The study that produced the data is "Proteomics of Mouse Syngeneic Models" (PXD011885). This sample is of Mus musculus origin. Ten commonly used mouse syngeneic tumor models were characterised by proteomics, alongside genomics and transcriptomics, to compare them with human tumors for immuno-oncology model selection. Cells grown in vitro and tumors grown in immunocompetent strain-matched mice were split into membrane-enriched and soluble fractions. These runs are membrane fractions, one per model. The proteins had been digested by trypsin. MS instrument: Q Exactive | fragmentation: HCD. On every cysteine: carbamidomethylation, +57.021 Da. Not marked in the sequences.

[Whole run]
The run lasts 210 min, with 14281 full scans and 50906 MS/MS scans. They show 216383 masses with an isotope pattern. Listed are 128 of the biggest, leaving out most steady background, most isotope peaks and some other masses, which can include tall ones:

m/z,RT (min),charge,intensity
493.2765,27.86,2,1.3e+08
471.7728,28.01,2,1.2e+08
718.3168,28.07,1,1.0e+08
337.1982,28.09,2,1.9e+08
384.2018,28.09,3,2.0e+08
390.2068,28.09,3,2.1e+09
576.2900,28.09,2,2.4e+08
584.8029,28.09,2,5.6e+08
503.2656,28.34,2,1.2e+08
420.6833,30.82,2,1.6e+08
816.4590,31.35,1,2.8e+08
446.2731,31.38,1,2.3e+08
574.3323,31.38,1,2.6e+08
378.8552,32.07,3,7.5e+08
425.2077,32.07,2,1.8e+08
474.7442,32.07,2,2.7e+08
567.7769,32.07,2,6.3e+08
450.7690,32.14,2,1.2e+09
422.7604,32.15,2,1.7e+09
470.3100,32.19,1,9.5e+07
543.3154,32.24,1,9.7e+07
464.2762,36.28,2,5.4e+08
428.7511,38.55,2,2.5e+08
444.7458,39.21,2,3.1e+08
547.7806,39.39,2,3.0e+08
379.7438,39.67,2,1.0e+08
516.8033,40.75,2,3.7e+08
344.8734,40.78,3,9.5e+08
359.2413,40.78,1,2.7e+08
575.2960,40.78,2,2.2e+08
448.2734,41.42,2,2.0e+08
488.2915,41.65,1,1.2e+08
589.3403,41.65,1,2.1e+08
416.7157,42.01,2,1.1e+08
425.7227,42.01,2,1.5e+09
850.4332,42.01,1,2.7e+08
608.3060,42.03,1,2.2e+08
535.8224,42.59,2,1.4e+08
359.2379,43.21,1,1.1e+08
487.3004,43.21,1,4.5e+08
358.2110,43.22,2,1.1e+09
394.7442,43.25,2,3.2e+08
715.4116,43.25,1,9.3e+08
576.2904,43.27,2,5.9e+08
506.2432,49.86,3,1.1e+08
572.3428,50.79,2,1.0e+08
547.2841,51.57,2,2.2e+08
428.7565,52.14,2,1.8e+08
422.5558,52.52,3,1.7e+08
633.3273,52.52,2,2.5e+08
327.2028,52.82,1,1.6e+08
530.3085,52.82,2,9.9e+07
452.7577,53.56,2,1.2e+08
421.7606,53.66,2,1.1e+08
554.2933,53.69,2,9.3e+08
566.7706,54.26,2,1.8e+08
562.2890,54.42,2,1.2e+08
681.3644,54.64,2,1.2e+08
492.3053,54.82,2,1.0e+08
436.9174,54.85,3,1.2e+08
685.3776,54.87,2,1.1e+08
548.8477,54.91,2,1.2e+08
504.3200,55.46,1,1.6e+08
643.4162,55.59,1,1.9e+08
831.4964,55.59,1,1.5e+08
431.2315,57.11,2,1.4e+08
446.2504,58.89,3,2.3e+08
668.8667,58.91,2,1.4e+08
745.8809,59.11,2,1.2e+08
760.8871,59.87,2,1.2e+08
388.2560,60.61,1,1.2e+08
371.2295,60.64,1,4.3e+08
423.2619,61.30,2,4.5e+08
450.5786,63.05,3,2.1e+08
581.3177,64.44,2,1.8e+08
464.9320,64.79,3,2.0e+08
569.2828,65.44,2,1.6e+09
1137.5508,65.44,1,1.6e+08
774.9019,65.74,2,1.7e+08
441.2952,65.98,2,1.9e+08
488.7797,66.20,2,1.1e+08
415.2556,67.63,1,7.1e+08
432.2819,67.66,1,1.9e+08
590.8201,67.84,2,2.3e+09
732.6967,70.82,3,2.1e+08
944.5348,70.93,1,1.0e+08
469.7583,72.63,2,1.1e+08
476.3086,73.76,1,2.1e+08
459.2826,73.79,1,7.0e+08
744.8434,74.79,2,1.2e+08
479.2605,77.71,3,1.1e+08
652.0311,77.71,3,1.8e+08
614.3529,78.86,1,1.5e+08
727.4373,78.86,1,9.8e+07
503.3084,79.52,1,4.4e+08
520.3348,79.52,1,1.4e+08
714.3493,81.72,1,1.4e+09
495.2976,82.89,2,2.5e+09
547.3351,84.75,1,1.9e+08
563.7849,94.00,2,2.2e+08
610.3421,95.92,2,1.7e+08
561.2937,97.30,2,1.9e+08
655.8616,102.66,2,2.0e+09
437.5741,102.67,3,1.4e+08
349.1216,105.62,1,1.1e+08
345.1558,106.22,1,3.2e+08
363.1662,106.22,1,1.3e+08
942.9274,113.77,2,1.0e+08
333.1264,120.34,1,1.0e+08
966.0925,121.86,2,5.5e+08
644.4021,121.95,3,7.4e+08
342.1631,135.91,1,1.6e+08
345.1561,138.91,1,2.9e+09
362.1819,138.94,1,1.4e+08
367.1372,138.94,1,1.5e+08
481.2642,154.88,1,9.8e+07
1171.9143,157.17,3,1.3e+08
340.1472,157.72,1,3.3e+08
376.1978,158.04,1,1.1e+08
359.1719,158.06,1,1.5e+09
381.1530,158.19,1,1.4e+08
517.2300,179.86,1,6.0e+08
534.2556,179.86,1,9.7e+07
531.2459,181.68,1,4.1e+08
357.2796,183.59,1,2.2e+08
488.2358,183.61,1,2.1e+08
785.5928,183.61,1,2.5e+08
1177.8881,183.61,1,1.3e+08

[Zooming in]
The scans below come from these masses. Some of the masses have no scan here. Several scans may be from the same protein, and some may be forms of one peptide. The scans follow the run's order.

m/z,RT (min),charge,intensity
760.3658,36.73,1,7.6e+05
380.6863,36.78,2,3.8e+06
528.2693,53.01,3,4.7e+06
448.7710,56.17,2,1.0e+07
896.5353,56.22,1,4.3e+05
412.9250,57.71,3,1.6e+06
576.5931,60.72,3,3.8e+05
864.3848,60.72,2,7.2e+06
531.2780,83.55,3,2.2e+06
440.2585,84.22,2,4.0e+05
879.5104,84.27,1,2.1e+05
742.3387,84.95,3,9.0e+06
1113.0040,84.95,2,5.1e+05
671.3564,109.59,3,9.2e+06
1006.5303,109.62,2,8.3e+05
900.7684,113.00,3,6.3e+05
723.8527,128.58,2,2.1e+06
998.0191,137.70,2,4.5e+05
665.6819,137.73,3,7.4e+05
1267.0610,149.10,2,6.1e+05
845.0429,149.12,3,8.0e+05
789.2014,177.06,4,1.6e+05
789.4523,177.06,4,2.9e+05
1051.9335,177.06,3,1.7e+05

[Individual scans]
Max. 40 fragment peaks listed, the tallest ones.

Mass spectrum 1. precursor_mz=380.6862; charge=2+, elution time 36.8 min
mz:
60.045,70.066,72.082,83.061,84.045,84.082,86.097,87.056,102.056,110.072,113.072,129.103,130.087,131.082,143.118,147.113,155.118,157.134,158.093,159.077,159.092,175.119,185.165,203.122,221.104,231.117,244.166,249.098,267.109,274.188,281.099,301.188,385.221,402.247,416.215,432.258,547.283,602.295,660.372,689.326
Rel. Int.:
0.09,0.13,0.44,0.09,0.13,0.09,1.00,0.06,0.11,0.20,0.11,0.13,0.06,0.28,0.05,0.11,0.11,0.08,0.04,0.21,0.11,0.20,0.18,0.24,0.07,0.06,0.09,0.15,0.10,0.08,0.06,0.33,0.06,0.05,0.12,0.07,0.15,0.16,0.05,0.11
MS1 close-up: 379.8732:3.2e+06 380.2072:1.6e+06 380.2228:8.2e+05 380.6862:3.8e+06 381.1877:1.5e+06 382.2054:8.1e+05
Peptide matches:
- ASWDGPK | 99%
Assignments:
- 147.113: y1
- 244.166: y2
- 301.188: y3
- 416.215: y4
- 602.295: y5
- 689.326: y6
- 159.077: b2
- 129.103: y1-H2O
- 130.087: y1-NH3
- 131.082: a2
- 60.045: imm. S
- 70.066: imm. P
- 84.082: imm. K-NH3
- 159.092: imm. W

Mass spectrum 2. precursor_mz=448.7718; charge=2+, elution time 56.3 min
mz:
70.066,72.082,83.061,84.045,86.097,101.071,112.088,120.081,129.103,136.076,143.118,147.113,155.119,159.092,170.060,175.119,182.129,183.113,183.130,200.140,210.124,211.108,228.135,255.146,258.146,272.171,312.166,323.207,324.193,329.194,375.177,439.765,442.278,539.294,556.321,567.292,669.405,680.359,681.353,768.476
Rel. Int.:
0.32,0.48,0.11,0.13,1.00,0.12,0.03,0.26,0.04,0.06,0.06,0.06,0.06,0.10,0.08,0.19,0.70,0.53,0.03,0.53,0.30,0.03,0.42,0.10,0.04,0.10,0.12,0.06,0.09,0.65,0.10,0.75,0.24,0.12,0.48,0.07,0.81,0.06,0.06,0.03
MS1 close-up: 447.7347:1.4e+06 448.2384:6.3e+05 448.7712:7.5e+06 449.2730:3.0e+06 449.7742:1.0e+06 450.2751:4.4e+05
Peptide matches:
- QVLNIGPR | 99%
Assignments:
- 175.119: y1
- 272.171: y2
- 329.194: y3
- 442.278: y4
- 556.321: y5
- 669.405: y6
- 768.476: y7
- 228.135: b2
- 255.146: y2-NH3
- 312.166: y3-NH3
- 539.294: y5-NH3
- 210.124: b2-H2O
- 211.108: b2-NH3
- 323.207: b3-H2O
- 324.193: b3-NH3
- 101.071: a1
- 200.140: a2
- 439.765: parent-H2O++
- 70.066: imm. P
- 72.082: imm. V
- 84.045: imm. Q-NH3
- 86.097: imm. L/I
- 112.088: imm. R-NH3

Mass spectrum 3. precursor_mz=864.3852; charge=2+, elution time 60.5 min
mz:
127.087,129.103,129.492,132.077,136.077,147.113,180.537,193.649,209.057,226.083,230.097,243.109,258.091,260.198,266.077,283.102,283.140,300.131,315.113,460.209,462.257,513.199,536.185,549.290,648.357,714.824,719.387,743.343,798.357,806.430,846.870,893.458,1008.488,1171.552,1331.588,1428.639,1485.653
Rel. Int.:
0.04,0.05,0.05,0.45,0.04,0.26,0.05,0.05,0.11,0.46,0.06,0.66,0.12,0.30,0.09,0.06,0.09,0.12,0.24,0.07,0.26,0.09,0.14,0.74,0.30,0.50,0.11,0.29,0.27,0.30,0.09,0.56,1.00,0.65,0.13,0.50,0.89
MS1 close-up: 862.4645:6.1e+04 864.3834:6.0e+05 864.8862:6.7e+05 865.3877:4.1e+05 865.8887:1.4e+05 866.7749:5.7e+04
Peptide matches:
- NQGPCYDSSAVSSDIK | 99%
Assignments:
- 147.113: y1
- 260.198: y2
- 462.257: y4
- 549.290: y5
- 648.357: y6
- 719.387: y7
- 806.430: y8
- 893.458: y9
- 1008.488: y10
- 1171.552: y11
- 1331.588: y12
- 1428.639: y13
- 714.824: y13++
- 1485.653: y14
- 743.343: y14++
- 243.109: b2
- 300.131: b3
- 129.103: y1-H2O
- 798.357: y15-H2O++
- 226.083: b2-NH3
- 283.102: b3-NH3
- 230.097: internal PC-CO
- 258.091: internal PC
- 283.140: internal QGP
- 315.113: internal GPC
- 536.185: internal PCYD
- 136.077: imm. Y

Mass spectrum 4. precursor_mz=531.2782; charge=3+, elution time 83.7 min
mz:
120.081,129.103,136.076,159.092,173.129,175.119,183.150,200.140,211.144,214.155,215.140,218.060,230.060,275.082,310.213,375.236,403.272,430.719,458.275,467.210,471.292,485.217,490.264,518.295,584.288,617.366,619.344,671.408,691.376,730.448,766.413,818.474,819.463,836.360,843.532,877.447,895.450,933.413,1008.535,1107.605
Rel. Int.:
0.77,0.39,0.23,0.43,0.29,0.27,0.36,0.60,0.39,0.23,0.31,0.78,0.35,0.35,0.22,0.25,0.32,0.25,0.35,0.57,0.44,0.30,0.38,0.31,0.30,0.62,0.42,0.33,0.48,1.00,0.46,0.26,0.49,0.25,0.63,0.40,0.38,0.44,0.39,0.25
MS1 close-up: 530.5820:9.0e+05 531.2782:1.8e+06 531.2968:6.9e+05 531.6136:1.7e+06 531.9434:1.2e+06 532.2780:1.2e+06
Peptide matches:
- CNPLVLEFTDAGKK | 99%
Assignments:
- 403.272: y4
- 518.295: y5
- 619.344: y6
- 766.413: y7
- 895.450: y8
- 1008.535: y9
- 1107.605: y10
- 275.082: b2
- 485.217: b4
- 584.288: b5
- 129.103: y1-H2O
- 877.447: y8-H2O
- 467.210: b4-H2O
- 310.213: internal PLV
- 120.081: imm. F

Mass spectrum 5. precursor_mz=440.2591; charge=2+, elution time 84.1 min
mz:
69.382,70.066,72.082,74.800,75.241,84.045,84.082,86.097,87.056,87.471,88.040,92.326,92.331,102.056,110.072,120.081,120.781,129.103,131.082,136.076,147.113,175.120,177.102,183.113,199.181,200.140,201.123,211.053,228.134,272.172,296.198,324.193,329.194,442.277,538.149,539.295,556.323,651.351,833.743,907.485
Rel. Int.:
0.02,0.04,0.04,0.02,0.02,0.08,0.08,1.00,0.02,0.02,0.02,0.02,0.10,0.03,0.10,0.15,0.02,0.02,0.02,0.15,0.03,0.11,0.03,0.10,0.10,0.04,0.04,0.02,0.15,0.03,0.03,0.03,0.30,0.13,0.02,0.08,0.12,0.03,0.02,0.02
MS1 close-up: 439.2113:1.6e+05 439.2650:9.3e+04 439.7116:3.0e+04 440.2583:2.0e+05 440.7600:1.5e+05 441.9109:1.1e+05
Compared with scan 2, the neutral mass is about 17.03 Da lighter. Recurring here: that scan's y1, y2, y3, y4 and y5.
Peptide matches:
- (-17.03)-QVLNIGPR | 99%
Assignments:
- 175.120: y1
- 272.172: y2
- 329.194: y3
- 442.277: y4
- 556.323: y5
- 324.193: b3
- 539.295: y5-NH3
- 84.045: a1
- 183.113: a2
- 296.198: a3
- 200.140: internal LN-CO
- 228.134: internal LN
- 70.066: imm. P
- 72.082: imm. V
- 86.097: imm. L/I
- 87.056: imm. N

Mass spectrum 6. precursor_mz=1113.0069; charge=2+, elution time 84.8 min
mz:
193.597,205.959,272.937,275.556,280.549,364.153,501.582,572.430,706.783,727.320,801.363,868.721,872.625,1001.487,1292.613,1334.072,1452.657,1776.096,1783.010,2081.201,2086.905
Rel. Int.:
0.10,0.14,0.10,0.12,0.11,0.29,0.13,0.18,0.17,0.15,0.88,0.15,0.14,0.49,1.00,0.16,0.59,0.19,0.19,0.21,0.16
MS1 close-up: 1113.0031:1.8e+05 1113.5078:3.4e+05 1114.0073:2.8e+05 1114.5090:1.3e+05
Peptide matches:
- TFDFYVCPGHTVPTGCGGPR | 90%
Assignments:
- 801.363: y8
- 1001.487: y10
- 1292.613: y13
- 1452.657: y14
- 364.153: b3

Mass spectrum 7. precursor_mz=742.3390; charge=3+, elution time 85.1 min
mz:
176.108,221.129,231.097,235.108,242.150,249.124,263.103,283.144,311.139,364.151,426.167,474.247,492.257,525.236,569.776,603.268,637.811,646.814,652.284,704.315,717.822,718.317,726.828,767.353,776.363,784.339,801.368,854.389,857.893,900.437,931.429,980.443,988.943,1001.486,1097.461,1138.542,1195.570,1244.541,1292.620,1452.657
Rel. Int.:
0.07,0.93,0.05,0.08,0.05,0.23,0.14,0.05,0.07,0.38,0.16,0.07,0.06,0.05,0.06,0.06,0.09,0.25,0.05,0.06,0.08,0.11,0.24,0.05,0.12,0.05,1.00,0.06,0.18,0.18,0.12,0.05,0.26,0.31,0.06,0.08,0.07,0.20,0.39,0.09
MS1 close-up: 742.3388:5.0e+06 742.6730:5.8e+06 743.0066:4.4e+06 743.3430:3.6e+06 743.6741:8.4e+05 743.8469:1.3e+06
The same neutral mass as scan 6, in a different charge state and at about the same time. The peaks in common include that scan's b3, y8, y10, y13 and y14.
Peptide matches:
- TFDFYVCPGHTVPTGCGGPR | 99%
Assignments:
- 603.268: y6
- 704.315: y7
- 801.368: y8
- 900.437: y9
- 1001.486: y10
- 1138.542: y11
- 569.776: y11++
- 1195.570: y12
- 1292.620: y13
- 646.814: y13++
- 1452.657: y14
- 726.828: y14++
- 776.363: y15++
- 857.893: y16++
- 931.429: y17++
- 988.943: y18++
- 249.124: b2
- 364.151: b3
- 784.339: y8-NH3
- 637.811: y13-H2O++
- 717.822: y14-H2O++
- 718.317: y14-NH3++
- 767.353: y15-H2O++
- 221.129: a2
- 235.108: internal FD-CO
- 263.103: internal FD
- 283.144: internal FY-CO
- 311.139: internal FY
- 426.167: internal DFY
- 492.257: internal PGHTV
- 525.236: internal DFYV

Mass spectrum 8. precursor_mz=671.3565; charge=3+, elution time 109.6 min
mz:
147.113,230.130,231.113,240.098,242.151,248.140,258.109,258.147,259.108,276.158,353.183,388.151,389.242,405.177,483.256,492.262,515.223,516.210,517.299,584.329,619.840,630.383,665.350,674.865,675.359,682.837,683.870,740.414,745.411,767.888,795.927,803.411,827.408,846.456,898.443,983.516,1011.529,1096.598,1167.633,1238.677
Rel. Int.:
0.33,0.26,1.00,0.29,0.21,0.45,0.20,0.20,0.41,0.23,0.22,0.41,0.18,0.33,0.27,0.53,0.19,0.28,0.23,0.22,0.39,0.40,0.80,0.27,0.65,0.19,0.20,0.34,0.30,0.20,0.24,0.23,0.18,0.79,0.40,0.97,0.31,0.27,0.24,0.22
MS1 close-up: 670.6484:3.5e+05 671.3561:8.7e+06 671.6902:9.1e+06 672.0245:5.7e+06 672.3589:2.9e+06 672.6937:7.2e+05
Peptide matches:
- QFEQLQAAIHTDLGALEK | 99%
Assignments:
- 147.113: y1
- 276.158: y2
- 389.242: y3
- 517.299: y5
- 630.383: y6
- 745.411: y7
- 846.456: y8
- 983.516: y9
- 492.262: y9++
- 1096.598: y10
- 1167.633: y11
- 584.329: y11++
- 1238.677: y12
- 619.840: y12++
- 683.870: y13++
- 740.414: y14++
- 405.177: b3
- 258.147: y2-H2O
- 483.256: y9-H2O++
- 674.865: y13-H2O++
- 675.359: y13-NH3++
- 795.927: y15-NH3++
- 259.108: b2-NH3
- 388.151: b3-NH3
- 515.223: b4-H2O
- 516.210: b4-NH3
- 827.408: b7-H2O
- 898.443: b8-H2O
- 1011.529: b9-H2O
- 682.837: b12-H2O++
- 767.888: b14-H2O++
- 803.411: b15-H2O++
- 248.140: a2
- 665.350: parent-H2O+++
- 240.098: internal EQ-H2O
- 242.151: internal QL
- 258.109: internal EQ

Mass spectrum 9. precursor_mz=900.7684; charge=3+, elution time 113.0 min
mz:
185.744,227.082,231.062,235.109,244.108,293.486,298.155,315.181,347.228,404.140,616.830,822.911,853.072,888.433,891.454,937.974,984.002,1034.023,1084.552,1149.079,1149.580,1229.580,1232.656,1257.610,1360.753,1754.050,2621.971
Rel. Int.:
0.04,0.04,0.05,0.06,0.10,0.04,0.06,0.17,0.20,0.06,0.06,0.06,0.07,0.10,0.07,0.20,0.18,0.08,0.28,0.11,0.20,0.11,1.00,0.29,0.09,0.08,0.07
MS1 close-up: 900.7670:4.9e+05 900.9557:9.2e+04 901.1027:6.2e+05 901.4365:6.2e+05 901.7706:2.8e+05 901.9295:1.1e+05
Peptide matches:
- WGCETTGQAYWKPSSSWDLISLK | 90%
Assignments:
- 347.228: y3
- 1232.656: y11
- 616.830: y11++
- 1360.753: y12
- 1034.023: y18++
- 1084.552: y19++
- 1149.079: y20++
- 1257.610: y22++
- 244.108: b2
- 404.140: b3
- 235.109: internal AY
- 315.181: internal WK
- 1149.580: y20++ iso1

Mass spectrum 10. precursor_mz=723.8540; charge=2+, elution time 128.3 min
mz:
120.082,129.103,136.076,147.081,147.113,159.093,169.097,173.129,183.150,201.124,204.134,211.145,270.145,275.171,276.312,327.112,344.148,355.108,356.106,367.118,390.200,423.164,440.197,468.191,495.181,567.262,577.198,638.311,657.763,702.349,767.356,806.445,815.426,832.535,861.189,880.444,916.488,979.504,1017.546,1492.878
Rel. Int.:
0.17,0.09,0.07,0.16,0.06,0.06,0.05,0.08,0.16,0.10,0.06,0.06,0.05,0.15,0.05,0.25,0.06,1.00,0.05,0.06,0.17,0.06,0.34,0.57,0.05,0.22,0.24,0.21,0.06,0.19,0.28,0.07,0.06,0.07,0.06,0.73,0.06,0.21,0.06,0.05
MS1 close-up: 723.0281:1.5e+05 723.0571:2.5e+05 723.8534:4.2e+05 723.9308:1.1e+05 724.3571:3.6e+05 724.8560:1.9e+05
Peptide matches:
- CN(-17.03)PLVLEFTDAGK | 75%
Assignments:
- 147.113: y1
- 204.134: y2
- 275.171: y3
- 390.200: y4
- 638.311: y6
- 767.356: y7
- 880.444: y8
- 979.504: y9
- 355.108: b3
- 468.191: b4
- 567.262: b5
- 129.103: y1-H2O
- 327.112: a3
- 440.197: a4
- 183.150: internal PL-CO
- 211.145: internal PL
- 120.082: imm. F

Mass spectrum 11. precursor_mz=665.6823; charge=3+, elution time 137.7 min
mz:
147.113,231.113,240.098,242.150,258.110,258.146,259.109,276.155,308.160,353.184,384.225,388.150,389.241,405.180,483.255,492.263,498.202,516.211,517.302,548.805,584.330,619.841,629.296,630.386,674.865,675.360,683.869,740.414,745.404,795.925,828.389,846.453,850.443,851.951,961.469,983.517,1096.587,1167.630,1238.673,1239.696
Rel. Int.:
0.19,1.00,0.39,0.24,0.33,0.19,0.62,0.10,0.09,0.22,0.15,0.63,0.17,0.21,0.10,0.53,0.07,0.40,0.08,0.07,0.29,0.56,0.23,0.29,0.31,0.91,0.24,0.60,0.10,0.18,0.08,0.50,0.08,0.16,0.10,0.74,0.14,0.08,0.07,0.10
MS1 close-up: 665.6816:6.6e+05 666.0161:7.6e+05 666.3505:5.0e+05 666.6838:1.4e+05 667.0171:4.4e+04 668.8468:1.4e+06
Against scan 8, this peptide measures about 17.02 Da lighter. Recurring here: that scan's y9++, y10, y11, y11++, y12, y12++, y13++ and y14++. Moved by the same mass: that scan's b3 to 388.150.
Peptide matches:
- (-17.03)-QFEQLQAAIHTDLGALEK | 99%
Assignments:
- 147.113: y1
- 276.155: y2
- 389.241: y3
- 517.302: y5
- 630.386: y6
- 745.404: y7
- 846.453: y8
- 983.517: y9
- 492.263: y9++
- 1096.587: y10
- 548.805: y10++
- 1167.630: y11
- 584.330: y11++
- 1238.673: y12
- 619.841: y12++
- 683.869: y13++
- 740.414: y14++
- 259.109: b2
- 388.150: b3
- 516.211: b4
- 629.296: b5
- 828.389: b7
- 258.146: y2-H2O
- 483.255: y9-H2O++
- 674.865: y13-H2O++
- 675.360: y13-NH3++
- 795.925: y15-NH3++
- 498.202: b4-H2O
- 231.113: a2
- 240.098: internal EQ-H2O
- 242.150: internal QL
- 258.110: internal EQ
- 384.225: internal LQAA
- 405.180: internal FEQ

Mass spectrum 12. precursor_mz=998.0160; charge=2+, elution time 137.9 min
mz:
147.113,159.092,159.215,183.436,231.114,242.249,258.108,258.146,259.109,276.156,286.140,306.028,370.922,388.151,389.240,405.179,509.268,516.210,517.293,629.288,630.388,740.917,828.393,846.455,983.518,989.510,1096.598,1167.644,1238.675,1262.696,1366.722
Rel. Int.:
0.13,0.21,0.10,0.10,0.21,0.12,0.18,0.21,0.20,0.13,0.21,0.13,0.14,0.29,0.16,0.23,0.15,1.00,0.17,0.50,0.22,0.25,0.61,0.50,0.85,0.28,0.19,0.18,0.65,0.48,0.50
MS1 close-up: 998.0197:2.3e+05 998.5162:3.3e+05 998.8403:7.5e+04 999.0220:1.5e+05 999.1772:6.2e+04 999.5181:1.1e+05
The same neutral mass as scan 11, in a different charge state and at about the same time. Recurring here: that scan's y3, y5, y6, y8, y9, y10, y11 and y12.
Peptide matches:
- (-17.03)-QFEQLQAAIHTDLGALEK | 99%
Assignments:
- 147.113: y1
- 276.156: y2
- 389.240: y3
- 517.293: y5
- 630.388: y6
- 846.455: y8
- 983.518: y9
- 1096.598: y10
- 1167.644: y11
- 1238.675: y12
- 1366.722: y13
- 259.109: b2
- 388.151: b3
- 516.210: b4
- 629.288: b5
- 828.393: b7
- 258.146: y2-H2O
- 231.114: a2
- 989.510: parent-NH3++
- 258.108: internal EQ
- 286.140: internal DLG
- 405.179: internal FEQ

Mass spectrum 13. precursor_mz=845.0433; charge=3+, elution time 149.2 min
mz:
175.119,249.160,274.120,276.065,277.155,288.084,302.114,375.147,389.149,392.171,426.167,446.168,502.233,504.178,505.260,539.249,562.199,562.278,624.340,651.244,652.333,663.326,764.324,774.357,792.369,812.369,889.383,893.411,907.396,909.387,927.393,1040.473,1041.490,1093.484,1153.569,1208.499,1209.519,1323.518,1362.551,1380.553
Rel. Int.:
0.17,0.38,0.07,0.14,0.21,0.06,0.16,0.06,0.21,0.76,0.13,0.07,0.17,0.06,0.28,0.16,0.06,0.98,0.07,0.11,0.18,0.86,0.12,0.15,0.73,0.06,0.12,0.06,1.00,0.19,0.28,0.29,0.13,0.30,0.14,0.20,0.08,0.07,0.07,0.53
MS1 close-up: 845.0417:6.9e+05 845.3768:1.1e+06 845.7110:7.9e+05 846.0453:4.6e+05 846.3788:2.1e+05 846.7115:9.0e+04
Peptide matches:
- LYFDLCDLIGDDWDETGLGCR | 99%
Assignments:
- 175.119: y1
- 392.171: y3
- 505.260: y4
- 562.278: y5
- 663.326: y6
- 792.369: y7
- 907.396: y8
- 1093.484: y9
- 1208.499: y10
- 1323.518: y11
- 1380.553: y12
- 277.155: b2
- 539.249: b4
- 652.333: b5
- 812.369: b6
- 927.393: b7
- 1040.473: b8
- 1153.569: b9
- 375.147: y3-NH3
- 774.357: y7-H2O
- 889.383: y8-H2O
- 1362.551: y12-H2O
- 909.387: b7-H2O
- 249.160: a2
- 624.340: a5
- 274.120: internal LC
- 276.065: internal CD
- 288.084: internal GDD
- 302.114: internal DW
- 389.149: internal DLC
- 426.167: internal YFD
- 502.233: internal LCDL
- 504.178: internal DLCD

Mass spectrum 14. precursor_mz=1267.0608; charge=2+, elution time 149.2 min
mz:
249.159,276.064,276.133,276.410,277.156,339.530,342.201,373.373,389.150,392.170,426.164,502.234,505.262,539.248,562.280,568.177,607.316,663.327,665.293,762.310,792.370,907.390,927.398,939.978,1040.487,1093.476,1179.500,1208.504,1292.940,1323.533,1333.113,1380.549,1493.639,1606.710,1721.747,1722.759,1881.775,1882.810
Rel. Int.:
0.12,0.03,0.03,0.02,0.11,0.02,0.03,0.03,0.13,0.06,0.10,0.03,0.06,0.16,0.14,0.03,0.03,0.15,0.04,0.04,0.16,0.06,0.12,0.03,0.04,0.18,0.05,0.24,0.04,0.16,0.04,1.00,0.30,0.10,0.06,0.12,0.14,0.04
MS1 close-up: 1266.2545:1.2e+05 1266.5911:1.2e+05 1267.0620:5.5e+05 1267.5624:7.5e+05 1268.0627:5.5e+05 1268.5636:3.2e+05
Same neutral mass as scan 13, at another charge and at about the same time. The peaks in common include scan 13's y5, y6, y7, y8, y9, y10, y11 and y12.
Peptide matches:
- LYFDLCDLIGDDWDETGLGCR | 99%
Assignments:
- 392.170: y3
- 505.262: y4
- 562.280: y5
- 663.327: y6
- 792.370: y7
- 907.390: y8
- 1093.476: y9
- 1208.504: y10
- 1323.533: y11
- 1380.549: y12
- 1493.639: y13
- 1606.710: y14
- 1721.747: y15
- 1881.775: y16
- 277.156: b2
- 539.248: b4
- 927.398: b7
- 1040.487: b8
- 249.159: a2
- 276.064: internal CD
- 342.201: internal DLI
- 389.150: internal DLC
- 426.164: internal YFD
- 502.234: internal LCDL
- 1722.759: y15 iso1

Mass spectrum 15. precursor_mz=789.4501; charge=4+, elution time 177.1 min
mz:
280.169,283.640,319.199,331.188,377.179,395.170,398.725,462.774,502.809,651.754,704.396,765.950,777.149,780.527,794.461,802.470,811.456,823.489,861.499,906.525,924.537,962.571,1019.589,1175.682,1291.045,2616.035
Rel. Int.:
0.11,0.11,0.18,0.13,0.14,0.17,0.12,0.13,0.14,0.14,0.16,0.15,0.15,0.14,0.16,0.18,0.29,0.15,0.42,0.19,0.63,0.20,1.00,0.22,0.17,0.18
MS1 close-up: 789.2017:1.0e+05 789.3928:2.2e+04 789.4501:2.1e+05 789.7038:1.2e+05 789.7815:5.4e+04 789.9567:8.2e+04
Peptide matches:
- EPVSLTLALLLGGLTMGGIAAGVGTGTTALVATK picked at isotope +1 | 60%
Assignments:
- 319.199: y3
- 861.499: y9
- 962.571: y10
- 1019.589: y11
- 1175.682: y13
- 811.456: b8
- 924.537: b9
- 906.525: b9-H2O

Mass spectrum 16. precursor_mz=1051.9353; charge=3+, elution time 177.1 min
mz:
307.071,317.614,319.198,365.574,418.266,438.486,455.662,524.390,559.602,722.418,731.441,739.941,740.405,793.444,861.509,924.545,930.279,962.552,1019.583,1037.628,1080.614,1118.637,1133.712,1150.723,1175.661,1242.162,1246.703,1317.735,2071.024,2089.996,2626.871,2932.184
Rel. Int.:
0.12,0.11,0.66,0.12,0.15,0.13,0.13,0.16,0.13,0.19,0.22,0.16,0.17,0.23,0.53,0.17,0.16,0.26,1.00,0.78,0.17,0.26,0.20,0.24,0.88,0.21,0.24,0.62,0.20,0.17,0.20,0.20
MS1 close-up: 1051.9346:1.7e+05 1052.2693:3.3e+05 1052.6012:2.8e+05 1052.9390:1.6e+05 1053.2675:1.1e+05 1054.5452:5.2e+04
Peptide matches:
- EPVSLTLALLLGGLTMGGIAAGVGTGTTALVATK | 90%
Assignments:
- 319.198: y3
- 418.266: y4
- 861.509: y9
- 962.552: y10
- 1019.583: y11
- 1118.637: y12
- 1175.661: y13
- 1246.703: y14
- 1317.735: y15
- 740.405: b7
- 924.545: b9
- 1037.628: b10
- 1150.723: b11
- 722.418: b7-H2O
- 793.444: b8-H2O

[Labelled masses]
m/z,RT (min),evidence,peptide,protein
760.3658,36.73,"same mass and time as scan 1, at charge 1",ASWDGPK,MLV-related proviral Env polyprotein (P10404)
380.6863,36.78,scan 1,ASWDGPK,MLV-related proviral Env polyprotein (P10404)
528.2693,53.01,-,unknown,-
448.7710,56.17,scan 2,QVLNIGPR,MLV-related proviral Env polyprotein (P10404)
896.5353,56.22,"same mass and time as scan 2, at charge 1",QVLNIGPR,MLV-related proviral Env polyprotein (P10404)
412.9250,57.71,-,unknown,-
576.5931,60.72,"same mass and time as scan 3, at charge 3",NQGPCYDSSAVSSDIK,MLV-related proviral Env polyprotein (P10404)
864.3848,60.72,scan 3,NQGPCYDSSAVSSDIK,MLV-related proviral Env polyprotein (P10404)
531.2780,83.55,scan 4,CNPLVLEFTDAGKK,MLV-related proviral Env polyprotein (P10404)
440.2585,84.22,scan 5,(-17.03)-QVLNIGPR,MLV-related proviral Env polyprotein (P10404)
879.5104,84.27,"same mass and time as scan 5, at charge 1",(-17.03)-QVLNIGPR,MLV-related proviral Env polyprotein (P10404)
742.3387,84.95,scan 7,TFDFYVCPGHTVPTGCGGPR,MLV-related proviral Env polyprotein (P10404)
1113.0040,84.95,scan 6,TFDFYVCPGHTVPTGCGGPR,MLV-related proviral Env polyprotein (P10404)
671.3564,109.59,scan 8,QFEQLQAAIHTDLGALEK,MLV-related proviral Env polyprotein (P10404)
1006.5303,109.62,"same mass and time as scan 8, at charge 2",QFEQLQAAIHTDLGALEK,MLV-related proviral Env polyprotein (P10404)
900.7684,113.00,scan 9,WGCETTGQAYWKPSSSWDLISLK,MLV-related proviral Env polyprotein (P10404)
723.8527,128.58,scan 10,CN(-17.03)PLVLEFTDAGK (uncertain),"MLV-related proviral Env polyprotein (P10404), if the peptide is right"
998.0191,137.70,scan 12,(-17.03)-QFEQLQAAIHTDLGALEK,MLV-related proviral Env polyprotein (P10404)
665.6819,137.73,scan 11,(-17.03)-QFEQLQAAIHTDLGALEK,MLV-related proviral Env polyprotein (P10404)
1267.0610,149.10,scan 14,LYFDLCDLIGDDWDETGLGCR,MLV-related proviral Env polyprotein (P10404)
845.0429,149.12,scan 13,LYFDLCDLIGDDWDETGLGCR,MLV-related proviral Env polyprotein (P10404)
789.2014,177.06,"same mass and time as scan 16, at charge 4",EPVSLTLALLLGGLTMGGIAAGVGTGTTALVATK,MLV-related proviral Env polyprotein (P10404)
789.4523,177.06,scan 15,EPVSLTLALLLGGLTMGGIAAGVGTGTTALVATK picked at isotope +1 (uncertain),"MLV-related proviral Env polyprotein (P10404), if the peptide is right"
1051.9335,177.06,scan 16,EPVSLTLALLLGGLTMGGIAAGVGTGTTALVATK,MLV-related proviral Env polyprotein (P10404)

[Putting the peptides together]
- Scans 1, 2, 3, 4, 5, 6, 7, 8, 9, 11, 12, 13, 14 and 16: 9 peptides of MLV-related proviral Env polyprotein (P10404). These scans cover residues 73-93, 103-122, 129-151, 158-173, 181-201, 224-231 and 441-492 of its 641 residues. Scans 10 and 15 may belong here too.